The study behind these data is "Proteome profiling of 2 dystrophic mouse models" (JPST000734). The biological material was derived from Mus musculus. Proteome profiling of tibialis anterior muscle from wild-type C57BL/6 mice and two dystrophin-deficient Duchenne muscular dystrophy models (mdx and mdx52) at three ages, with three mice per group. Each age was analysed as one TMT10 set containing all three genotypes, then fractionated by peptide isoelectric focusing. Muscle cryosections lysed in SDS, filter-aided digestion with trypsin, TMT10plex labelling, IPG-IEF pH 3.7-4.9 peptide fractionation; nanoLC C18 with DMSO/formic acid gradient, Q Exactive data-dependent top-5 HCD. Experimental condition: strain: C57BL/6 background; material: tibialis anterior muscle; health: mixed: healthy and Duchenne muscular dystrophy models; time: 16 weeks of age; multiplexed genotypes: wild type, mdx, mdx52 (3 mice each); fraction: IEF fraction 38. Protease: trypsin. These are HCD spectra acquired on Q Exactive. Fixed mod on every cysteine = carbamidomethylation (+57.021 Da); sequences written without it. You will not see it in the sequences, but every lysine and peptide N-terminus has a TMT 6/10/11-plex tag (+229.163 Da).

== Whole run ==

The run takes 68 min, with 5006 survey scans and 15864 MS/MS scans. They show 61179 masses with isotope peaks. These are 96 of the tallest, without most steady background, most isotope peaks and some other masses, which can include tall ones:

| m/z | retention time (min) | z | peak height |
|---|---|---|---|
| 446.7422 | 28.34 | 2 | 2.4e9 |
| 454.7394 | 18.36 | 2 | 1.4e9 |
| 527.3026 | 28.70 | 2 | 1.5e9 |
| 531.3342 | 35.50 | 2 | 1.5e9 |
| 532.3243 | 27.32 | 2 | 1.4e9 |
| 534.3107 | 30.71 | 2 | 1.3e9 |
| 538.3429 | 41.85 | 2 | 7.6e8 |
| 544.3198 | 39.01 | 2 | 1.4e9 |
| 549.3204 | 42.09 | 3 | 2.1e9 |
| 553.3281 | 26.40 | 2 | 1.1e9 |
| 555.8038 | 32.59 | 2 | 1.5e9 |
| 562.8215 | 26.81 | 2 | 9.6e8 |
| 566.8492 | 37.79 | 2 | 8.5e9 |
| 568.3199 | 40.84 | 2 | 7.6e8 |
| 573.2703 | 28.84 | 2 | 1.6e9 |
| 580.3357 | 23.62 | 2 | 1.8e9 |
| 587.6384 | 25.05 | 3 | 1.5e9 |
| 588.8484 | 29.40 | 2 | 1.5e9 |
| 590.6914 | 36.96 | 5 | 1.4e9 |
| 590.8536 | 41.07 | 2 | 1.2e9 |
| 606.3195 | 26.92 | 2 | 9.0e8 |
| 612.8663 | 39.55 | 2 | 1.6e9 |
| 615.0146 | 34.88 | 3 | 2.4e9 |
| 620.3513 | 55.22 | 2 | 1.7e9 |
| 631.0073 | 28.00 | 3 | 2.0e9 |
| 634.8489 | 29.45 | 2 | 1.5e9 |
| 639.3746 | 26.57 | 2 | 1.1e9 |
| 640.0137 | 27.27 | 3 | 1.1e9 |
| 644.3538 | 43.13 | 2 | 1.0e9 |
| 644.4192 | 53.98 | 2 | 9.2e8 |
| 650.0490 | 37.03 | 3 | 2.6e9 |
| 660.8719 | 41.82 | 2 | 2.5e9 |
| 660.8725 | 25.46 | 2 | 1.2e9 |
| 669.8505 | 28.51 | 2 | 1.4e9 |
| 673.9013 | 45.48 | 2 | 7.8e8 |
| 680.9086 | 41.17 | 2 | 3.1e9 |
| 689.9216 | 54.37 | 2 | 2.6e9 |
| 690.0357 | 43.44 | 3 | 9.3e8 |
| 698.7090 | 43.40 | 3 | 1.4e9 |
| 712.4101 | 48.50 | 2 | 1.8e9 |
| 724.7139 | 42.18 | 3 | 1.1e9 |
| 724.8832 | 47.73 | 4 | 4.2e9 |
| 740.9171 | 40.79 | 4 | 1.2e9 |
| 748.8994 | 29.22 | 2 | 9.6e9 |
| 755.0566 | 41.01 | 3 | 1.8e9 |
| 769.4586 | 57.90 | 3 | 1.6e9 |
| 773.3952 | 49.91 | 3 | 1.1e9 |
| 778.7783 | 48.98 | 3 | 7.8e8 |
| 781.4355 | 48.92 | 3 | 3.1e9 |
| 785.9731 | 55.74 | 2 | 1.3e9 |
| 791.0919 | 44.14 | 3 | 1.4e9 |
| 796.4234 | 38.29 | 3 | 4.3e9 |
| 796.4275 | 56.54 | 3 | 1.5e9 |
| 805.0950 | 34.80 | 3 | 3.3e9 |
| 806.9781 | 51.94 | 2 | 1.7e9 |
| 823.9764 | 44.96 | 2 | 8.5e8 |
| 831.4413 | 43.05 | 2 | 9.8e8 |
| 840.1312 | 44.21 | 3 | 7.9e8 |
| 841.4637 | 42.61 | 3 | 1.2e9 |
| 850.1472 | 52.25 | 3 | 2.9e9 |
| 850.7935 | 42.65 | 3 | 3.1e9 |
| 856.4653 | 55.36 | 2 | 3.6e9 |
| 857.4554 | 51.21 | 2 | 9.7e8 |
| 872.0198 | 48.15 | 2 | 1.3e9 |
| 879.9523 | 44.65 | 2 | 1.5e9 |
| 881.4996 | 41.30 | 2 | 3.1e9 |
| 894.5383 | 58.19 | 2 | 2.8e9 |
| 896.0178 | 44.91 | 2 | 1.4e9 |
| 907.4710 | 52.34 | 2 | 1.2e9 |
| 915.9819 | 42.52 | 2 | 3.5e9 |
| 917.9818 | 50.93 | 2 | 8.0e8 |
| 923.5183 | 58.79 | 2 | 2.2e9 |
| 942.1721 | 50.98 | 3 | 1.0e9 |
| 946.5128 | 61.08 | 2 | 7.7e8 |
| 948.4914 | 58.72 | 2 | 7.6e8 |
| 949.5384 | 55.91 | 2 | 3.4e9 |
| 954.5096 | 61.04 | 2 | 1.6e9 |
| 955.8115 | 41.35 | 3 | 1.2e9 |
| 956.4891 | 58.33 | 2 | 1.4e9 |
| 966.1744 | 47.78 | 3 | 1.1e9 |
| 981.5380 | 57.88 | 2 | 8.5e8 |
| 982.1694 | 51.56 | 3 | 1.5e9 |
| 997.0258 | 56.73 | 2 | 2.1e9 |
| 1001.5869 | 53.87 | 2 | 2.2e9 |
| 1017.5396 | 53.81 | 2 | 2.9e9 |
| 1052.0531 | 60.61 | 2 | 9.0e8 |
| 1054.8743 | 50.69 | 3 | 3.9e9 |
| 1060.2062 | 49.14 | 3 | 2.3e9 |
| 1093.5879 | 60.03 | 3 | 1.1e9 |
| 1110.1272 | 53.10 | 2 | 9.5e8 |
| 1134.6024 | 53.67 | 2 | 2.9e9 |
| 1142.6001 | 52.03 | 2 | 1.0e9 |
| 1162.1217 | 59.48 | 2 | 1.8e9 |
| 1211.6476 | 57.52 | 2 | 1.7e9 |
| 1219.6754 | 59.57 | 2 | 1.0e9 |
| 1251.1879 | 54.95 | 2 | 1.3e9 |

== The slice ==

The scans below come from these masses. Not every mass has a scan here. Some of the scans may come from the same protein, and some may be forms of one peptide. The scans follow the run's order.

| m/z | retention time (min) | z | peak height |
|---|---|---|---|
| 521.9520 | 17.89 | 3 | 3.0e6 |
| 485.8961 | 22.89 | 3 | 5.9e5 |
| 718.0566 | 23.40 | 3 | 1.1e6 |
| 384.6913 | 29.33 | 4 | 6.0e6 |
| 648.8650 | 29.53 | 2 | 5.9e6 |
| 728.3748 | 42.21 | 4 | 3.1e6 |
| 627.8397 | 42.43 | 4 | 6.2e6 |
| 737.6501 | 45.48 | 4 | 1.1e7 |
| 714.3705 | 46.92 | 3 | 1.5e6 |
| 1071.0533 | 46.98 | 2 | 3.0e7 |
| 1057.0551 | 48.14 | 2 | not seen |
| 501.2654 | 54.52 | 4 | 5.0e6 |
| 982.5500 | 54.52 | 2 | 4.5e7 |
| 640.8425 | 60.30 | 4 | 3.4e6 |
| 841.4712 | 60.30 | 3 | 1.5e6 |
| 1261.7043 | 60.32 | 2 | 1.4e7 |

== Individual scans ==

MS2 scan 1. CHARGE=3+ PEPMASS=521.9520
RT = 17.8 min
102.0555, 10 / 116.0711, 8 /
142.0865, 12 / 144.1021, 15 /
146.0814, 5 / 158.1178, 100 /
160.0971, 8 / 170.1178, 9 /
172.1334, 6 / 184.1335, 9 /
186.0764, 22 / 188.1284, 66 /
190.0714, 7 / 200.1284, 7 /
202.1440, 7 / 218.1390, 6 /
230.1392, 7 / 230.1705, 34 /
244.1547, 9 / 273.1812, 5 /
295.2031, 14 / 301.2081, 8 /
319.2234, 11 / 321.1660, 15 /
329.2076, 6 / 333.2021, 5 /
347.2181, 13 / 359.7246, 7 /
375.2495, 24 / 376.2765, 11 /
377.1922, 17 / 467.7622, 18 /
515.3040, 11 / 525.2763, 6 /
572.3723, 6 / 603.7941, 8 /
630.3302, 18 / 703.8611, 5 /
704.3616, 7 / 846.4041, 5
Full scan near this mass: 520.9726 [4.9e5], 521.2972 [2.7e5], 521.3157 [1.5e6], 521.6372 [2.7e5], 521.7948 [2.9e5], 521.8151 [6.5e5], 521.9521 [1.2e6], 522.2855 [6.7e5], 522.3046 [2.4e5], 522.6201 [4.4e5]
Hits:
#1 AVDDSEEGRK 99%
Protein: Cardiomyopathy-associated protein 5 (Cmya5, Q70KF4)
Fragment assignments: Imm-E 102.0555, whole tag 230.1705, y3++ 295.2031, b1 301.2081, y4++ 359.7246, y1 376.2765, y6++ 467.7622, b3 515.3040, y7++ 525.2763, y3-NH3 572.3723, b4 630.3302, b6 846.4041

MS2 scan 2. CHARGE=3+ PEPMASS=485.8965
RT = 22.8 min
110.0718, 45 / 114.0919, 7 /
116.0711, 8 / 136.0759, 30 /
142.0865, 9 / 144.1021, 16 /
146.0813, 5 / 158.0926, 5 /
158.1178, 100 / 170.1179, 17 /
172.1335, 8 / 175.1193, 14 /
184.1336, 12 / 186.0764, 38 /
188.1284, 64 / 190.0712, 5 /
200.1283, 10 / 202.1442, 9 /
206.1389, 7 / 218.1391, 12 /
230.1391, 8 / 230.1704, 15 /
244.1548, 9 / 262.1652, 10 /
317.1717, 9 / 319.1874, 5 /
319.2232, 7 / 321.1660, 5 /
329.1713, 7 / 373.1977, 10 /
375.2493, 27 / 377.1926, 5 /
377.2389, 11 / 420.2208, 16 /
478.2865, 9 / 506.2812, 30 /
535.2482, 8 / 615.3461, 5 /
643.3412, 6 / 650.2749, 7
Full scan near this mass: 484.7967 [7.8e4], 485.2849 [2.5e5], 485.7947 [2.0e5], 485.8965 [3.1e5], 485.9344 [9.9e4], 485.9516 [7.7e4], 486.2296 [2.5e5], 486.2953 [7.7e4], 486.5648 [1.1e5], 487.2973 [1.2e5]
Hits:
#1 FEHYDDSSAR 99%
Protein: Cardiomyopathy-associated protein 5 (Cmya5, Q70KF4)
Fragment assignments: Imm-H 110.0718, Imm-Y 136.0759, y1-NH3 158.0926, y1 175.1193, whole tag 230.1704, b1 377.2389, y4 420.2208, a2 478.2865, b2 506.2812, y5 535.2482, a3 615.3461, b3 643.3412, y6 650.2749

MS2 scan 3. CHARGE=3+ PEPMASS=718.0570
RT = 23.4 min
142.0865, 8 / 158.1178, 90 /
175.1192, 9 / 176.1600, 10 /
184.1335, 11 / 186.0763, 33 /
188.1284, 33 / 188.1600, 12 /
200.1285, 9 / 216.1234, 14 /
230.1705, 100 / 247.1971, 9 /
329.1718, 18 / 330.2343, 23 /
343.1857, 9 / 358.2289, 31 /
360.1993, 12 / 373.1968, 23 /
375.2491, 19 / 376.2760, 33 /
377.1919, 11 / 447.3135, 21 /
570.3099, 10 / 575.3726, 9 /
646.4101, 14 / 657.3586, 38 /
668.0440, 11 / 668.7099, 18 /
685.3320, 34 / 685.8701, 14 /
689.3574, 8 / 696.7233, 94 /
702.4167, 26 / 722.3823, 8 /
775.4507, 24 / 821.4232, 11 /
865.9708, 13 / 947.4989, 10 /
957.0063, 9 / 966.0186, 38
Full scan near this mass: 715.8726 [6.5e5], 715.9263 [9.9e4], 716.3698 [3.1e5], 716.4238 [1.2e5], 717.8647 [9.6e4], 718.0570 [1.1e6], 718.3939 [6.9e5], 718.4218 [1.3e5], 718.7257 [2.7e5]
Hits:
#1 QM[+15.9949]EDVKGDEAQAK 99%
Protein: Cingulin-like protein 1 (Cgnl1, Q6AW69)
Fragment assignments: whole tag 230.1705, a1 330.2343, b1 358.2289, y1 376.2760, y2 447.3135, b3-CH4SO 570.3099, y3 575.3726, y4 646.4101, b4-CH4SO 685.3320, b8++ 689.3574, parent-CH4SO+++ 696.7233, y9++ 702.4167, y5 775.4507, y7 947.4989

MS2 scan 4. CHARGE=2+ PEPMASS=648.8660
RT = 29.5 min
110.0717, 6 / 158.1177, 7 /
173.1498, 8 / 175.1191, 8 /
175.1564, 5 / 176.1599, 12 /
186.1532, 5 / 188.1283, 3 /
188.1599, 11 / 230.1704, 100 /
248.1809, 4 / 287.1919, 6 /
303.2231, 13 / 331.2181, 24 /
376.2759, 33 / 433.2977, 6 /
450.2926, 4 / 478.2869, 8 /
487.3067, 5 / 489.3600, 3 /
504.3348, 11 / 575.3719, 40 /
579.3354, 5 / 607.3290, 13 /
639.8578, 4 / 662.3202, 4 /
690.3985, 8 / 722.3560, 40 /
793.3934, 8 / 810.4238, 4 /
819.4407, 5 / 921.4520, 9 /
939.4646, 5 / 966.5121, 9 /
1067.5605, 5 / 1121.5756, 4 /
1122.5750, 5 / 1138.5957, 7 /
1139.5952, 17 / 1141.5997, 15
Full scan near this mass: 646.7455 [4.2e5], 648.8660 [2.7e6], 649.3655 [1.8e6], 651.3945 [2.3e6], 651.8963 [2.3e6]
Hits:
#1 TFEDAQK 99%
Protein: RNA polymerase II-associated factor 1 homolog (Paf1, Q8K2T8)
Fragment assignments: whole tag 230.1704, a1 303.2231, b1 331.2181, y1 376.2759, a2 450.2926, b2 478.2869, y2-NH3 487.3067, y2 504.3348, y3 575.3719, a3 579.3354, b3 607.3290, parent-H2O++ 639.8578, y4 690.3985, b4 722.3560, b5 793.3934, y5 819.4407, b6 921.4520, y6 966.5121

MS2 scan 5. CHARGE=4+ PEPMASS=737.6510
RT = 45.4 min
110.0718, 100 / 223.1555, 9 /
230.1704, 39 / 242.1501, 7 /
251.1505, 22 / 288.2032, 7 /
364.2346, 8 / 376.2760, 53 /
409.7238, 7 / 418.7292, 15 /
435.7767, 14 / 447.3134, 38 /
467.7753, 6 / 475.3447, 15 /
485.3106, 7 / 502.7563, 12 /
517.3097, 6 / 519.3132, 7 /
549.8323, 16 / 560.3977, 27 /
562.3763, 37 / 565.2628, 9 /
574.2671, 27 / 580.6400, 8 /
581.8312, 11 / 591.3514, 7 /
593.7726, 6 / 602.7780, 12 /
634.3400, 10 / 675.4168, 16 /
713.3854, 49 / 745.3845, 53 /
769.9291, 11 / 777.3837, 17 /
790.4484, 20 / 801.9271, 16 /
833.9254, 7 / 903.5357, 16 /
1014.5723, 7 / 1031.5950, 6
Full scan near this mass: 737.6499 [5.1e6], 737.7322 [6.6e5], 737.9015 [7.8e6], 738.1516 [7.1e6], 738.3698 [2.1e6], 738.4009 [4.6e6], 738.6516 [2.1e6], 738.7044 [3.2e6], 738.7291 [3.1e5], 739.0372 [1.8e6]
Hits:
#1 KAM[+15.9949]EVEM[+15.9949]EDLHLQIDDIAK 99%
Protein: Unconventional myosin-XVIIIa (Myo18a, A0A4Y5WWJ7)
Fragment assignments: Imm-H 110.0718, int LH-CO 223.1555, whole tag 230.1704, int LQ 242.1501, int LH 251.1505, int LHL 364.2346, y1 376.2760, y2 447.3134, b4++ 467.7753, b5++ 517.3097, y3 560.3977, b6++ 581.8312, b9++ 777.3837, y5 790.4484, b10++ 833.9254, y6 903.5357, y7-NH3 1014.5723, y7 1031.5950

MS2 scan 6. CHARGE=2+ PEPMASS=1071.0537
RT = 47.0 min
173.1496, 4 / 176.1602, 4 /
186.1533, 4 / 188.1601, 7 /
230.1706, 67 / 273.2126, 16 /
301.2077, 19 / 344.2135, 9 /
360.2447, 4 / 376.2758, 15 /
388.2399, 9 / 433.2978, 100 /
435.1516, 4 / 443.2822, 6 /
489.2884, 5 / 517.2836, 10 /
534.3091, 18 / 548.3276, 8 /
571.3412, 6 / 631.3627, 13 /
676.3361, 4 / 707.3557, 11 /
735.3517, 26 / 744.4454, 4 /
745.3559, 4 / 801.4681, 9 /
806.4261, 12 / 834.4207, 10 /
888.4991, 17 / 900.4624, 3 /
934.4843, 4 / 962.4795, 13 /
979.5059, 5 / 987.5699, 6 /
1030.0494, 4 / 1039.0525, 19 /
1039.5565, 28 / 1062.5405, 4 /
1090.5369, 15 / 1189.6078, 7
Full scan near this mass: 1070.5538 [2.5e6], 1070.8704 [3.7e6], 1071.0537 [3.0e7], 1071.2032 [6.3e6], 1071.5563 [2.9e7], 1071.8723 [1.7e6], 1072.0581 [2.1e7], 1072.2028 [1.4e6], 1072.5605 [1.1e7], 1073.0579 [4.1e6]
Hits:
#1 ASEW[+31.9898]VQQVSGLM[+15.9949]DGK 90%
Protein: Alanine--tRNA ligase, cytoplasmic (Aars1, Q8BGQ7)
Fragment assignments: whole tag 230.1706, a1 273.2126, b1 301.2077, a2 360.2447, y1 376.2758, b2 388.2399, y2 433.2978, int SEW[+31.9898] 435.1516, a3 489.2884, b3 517.2836, y3 548.3276, y4-CH4SO 631.3627, a4 707.3557, b4 735.3517, y5-CH4SO 744.4454, y6-CH4SO 801.4681, a5 806.4261, b5 834.4207, y7-CH4SO 888.4991, y7-H2O 934.4843, b6 962.4795, y8-CH4SO 987.5699, parent-CH4SO++ 1039.0525, parent-CH4SO++ M+1 1039.5565, parent-NH3++ 1062.5405, b7 1090.5369, b8 1189.6078

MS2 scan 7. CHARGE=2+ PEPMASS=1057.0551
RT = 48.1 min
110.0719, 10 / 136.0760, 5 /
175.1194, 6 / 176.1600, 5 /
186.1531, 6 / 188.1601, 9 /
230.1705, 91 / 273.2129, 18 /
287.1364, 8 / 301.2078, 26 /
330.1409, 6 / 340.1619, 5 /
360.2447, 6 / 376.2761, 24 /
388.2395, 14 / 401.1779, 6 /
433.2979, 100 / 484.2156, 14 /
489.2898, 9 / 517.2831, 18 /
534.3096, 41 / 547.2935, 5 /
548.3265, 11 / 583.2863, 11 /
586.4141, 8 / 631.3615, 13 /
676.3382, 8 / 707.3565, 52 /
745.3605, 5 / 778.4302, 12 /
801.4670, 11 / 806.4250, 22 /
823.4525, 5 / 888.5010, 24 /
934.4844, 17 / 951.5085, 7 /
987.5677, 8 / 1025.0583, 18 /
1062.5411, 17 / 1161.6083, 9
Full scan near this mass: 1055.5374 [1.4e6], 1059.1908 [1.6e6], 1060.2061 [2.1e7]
Relative to scan 6, this peptide measures about 28.00 Da lighter. Shared peaks include scan 6's b1, b2, b3, y1, y2 and y3. Moved by the same mass: scan 6's b4 to 707.3565, b5 to 806.4250, b6 to 934.4844, b7 to 1062.5411, b8 to 1161.6083.
Hits:
#1 ASEW[+3.9949]VQQVSGLM[+15.9949]DGK 90%
Protein: Alanine--tRNA ligase, cytoplasmic (Aars1, Q8BGQ7)
Fragment assignments: whole tag 230.1705, a1 273.2129, b1 301.2078, a2 360.2447, y1 376.2761, b2 388.2395, y2 433.2979, a3 489.2898, b3 517.2831, y3 548.3265, y4-CH4SO 631.3615, b4 707.3565, a5 778.4302, y6-CH4SO 801.4670, b5 806.4250, y7-CH4SO 888.5010, b6 934.4844, y8-CH4SO 987.5677, parent-CH4SO++ 1025.0583, b7 1062.5411, b8 1161.6083

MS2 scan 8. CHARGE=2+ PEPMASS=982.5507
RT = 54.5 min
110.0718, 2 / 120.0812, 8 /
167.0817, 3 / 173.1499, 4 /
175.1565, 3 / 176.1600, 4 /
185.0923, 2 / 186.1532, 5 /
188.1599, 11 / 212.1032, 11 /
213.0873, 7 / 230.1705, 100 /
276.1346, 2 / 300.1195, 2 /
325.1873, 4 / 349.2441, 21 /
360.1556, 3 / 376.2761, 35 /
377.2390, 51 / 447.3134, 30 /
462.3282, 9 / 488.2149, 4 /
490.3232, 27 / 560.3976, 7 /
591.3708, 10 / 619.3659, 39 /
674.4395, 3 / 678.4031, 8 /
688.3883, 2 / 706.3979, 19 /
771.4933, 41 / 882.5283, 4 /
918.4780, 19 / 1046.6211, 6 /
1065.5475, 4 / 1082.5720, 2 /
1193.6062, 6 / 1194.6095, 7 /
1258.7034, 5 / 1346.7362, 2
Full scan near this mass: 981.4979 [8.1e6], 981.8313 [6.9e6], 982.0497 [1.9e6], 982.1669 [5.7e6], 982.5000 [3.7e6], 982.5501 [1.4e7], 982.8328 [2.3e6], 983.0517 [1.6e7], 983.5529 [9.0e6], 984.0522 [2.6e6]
Hits:
#1 FLESPDFQPNIAK 99%
Protein: Serine/threonine-protein phosphatase 2A 56 kDa regulatory subunit gamma isoform (Ppp2r5c, Q60996)
Fragment assignments: Imm-F 120.0812, int SP-H2O 167.0817, int SP 185.0923, int PN 212.1032, int PD 213.0873, whole tag 230.1705, int FQ 276.1346, int SPD 300.1195, int PNI 325.1873, a1 349.2441, int PDF 360.1556, y1 376.2761, b1 377.2390, y2 447.3134, a2 462.3282, int PDFQ 488.2149, b2 490.3232, y3 560.3976, a3 591.3708, b3 619.3659, y4 674.4395, a4 678.4031, b4-H2O 688.3883, b4 706.3979, y5 771.4933, y6-NH3 882.5283, b6 918.4780, y7 1046.6211, b7 1065.5475, b8 1193.6062, b8 M+1 1194.6095, y9 1258.7034

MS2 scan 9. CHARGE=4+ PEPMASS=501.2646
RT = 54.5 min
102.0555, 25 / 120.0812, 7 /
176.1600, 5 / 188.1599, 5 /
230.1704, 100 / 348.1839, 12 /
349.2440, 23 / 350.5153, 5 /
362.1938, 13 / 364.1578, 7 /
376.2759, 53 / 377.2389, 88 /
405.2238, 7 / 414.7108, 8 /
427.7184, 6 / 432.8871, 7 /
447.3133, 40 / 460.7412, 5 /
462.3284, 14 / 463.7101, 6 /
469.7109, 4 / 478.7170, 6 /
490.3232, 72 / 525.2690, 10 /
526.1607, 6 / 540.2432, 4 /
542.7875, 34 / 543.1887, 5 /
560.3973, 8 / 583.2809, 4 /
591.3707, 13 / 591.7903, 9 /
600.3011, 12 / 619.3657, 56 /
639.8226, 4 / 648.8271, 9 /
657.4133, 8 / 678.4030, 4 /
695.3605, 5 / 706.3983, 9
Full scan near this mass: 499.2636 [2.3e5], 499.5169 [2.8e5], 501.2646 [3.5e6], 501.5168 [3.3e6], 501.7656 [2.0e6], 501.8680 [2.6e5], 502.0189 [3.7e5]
Hits: no peptide assigned

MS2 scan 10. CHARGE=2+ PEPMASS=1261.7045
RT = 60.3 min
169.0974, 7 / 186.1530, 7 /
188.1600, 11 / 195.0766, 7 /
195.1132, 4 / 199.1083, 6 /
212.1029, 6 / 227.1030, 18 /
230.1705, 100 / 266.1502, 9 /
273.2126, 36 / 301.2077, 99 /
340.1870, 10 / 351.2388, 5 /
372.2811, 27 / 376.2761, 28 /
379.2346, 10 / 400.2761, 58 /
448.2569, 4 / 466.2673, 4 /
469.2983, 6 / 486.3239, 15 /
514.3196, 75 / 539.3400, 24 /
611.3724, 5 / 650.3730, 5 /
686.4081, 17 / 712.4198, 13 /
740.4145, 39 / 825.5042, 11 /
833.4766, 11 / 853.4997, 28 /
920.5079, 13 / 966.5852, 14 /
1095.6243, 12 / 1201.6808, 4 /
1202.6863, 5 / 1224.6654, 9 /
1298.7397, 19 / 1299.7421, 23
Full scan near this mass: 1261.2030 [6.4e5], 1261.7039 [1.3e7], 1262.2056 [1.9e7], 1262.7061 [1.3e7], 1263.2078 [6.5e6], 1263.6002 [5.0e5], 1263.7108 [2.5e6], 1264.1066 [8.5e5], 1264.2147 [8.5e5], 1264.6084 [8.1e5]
Hits:
#1 AVNPELLEEPPALSFFYK 99%
Protein: Cardiomyopathy-associated protein 5 (Cmya5, Q70KF4)
Fragment assignments: int PA 169.0974, int PP 195.1132, int PE-CO 199.1083, int NP 212.1029, int PE 227.1030, whole tag 230.1705, int PPA 266.1502, a1 273.2126, b1 301.2077, int PEL 340.1870, a2 372.2811, y1 376.2761, int PPAL 379.2346, b2 400.2761, int PPALS 466.2673, a3 486.3239, b3 514.3196, y2 539.3400, b4 611.3724, y3 686.4081, a5 712.4198, b5 740.4145, a6 825.5042, y4 833.4766, b6 853.4997, y5 920.5079, b7 966.5852, b8 1095.6243, y8 1201.6808, y8 M+1 1202.6863, b9 1224.6654, y9 1298.7397, y9 M+1 1299.7421

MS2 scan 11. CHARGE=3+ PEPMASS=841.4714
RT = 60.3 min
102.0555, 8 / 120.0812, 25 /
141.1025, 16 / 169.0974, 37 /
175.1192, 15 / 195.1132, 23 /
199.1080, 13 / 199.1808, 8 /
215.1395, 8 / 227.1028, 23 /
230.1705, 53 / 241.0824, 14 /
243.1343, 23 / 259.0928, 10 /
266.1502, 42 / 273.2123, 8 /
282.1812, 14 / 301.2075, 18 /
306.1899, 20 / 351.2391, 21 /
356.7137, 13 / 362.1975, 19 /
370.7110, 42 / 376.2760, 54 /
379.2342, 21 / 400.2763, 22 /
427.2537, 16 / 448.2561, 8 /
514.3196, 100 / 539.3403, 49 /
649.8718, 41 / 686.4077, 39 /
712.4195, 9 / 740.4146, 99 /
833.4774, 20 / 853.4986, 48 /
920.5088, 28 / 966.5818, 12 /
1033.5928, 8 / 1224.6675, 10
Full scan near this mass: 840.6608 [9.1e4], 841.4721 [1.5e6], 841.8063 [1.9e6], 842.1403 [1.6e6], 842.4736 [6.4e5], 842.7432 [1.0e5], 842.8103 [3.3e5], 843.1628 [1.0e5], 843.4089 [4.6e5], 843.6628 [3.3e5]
The same neutral mass as scan 10, in a different charge state and at about the same time. Recurring here: scan 10's b6, b7, b9, y1, y2, y3, y4 and y5.
Hits:
#1 AVNPELLEEPPALSFFYK 99%
Protein: Cardiomyopathy-associated protein 5 (Cmya5, Q70KF4)
Fragment assignments: Imm-E 102.0555, Imm-F 120.0812, int PA-CO 141.1025, int PA 169.0974, int PP 195.1132, int PE-CO 199.1080, int EL-CO 215.1395, int PE 227.1028, whole tag 230.1705, int EE-H2O 241.0824, int EL 243.1343, int EE 259.0928, int PPA 266.1502, a1 273.2123, int PAL 282.1812, b1 301.2075, y1 376.2760, int PPAL 379.2342, b2 400.2763, b3 514.3196, y2 539.3403, y9++ 649.8718, y3 686.4077, a5 712.4195, b5 740.4146, y4 833.4774, b6 853.4986, y5 920.5088, b7 966.5818, y6 1033.5928, b9 1224.6675

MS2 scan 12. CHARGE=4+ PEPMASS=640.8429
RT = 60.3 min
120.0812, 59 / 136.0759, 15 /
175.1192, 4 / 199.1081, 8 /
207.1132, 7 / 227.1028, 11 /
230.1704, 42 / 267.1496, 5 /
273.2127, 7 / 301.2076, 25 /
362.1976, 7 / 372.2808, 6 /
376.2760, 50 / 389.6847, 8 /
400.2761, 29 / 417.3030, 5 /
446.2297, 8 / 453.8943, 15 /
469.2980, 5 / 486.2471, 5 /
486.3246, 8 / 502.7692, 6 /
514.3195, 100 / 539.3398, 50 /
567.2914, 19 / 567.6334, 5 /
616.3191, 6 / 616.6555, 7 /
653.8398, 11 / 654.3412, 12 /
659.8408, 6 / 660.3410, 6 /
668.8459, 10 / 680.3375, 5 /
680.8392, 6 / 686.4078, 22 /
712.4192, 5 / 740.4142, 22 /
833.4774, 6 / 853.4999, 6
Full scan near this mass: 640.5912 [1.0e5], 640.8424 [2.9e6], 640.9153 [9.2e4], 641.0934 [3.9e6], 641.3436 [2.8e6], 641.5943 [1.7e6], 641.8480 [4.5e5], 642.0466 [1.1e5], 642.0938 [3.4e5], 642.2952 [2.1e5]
Against scan 10, this peptide measures about 37.95 Da heavier. Shared peaks include scan 10's b2, b3, b5, b6, y1, y2, y3 and y4.
Hits:
#1 AVNPELLEEPPALSFFYK, carrying a calcium ion in place of two protons (+37.947 Da) at an undetermined site 90%
Protein: Cardiomyopathy-associated protein 5 (Cmya5, Q70KF4)
Fragment assignments: Imm-F 120.0812, Imm-Y 136.0759, int PE-CO 199.1081, int PE 227.1028, whole tag 230.1704, a1 273.2127, b1 301.2076, a2 372.2808, y1 376.2760, b2 400.2761, a3 486.3246, b3 514.3195, y2 539.3398, y3 686.4078, a5 712.4192, b5 740.4142, y4 833.4774, b6 853.4999

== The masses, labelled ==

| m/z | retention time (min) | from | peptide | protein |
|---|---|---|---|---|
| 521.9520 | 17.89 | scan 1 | AVDDSEEGRK | Cmya5 |
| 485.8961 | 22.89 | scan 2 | FEHYDDSSAR | Cmya5 |
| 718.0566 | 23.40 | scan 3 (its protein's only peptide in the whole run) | QM[+15.9949]EDVKGDEAQAK | Cgnl1 (rests on one peptide) |
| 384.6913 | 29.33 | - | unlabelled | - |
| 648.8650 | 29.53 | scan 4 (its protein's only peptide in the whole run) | TFEDAQK | Paf1 (rests on one peptide) |
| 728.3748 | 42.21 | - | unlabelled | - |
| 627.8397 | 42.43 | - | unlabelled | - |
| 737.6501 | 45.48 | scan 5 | KAM[+15.9949]EVEM[+15.9949]EDLHLQIDDIAK | Myo18a |
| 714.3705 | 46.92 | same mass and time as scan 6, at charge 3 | ASEW[+31.9898]VQQVSGLM[+15.9949]DGK | Aars1 |
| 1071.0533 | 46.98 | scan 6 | ASEW[+31.9898]VQQVSGLM[+15.9949]DGK | Aars1 |
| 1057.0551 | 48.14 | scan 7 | ASEW[+3.9949]VQQVSGLM[+15.9949]DGK | Aars1 |
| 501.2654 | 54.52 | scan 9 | unlabelled | - |
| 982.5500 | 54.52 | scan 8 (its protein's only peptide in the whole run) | FLESPDFQPNIAK | Ppp2r5c (rests on one peptide) |
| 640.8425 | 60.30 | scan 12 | AVNPELLEEPPALSFFYK and a calcium ion in place of two protons (+37.947 Da), position not fixed by the fragments | Cmya5 |
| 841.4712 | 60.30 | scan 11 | AVNPELLEEPPALSFFYK | Cmya5 |
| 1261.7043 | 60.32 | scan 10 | AVNPELLEEPPALSFFYK | Cmya5 |

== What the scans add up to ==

- Scans 1, 2, 10, 11 and 12: 3 peptides of Cardiomyopathy-associated protein 5 (Cmya5, Q70KF4). These scans cover residues 1907-1916, 2855-2872 and 3355-3364 of its 3739 residues.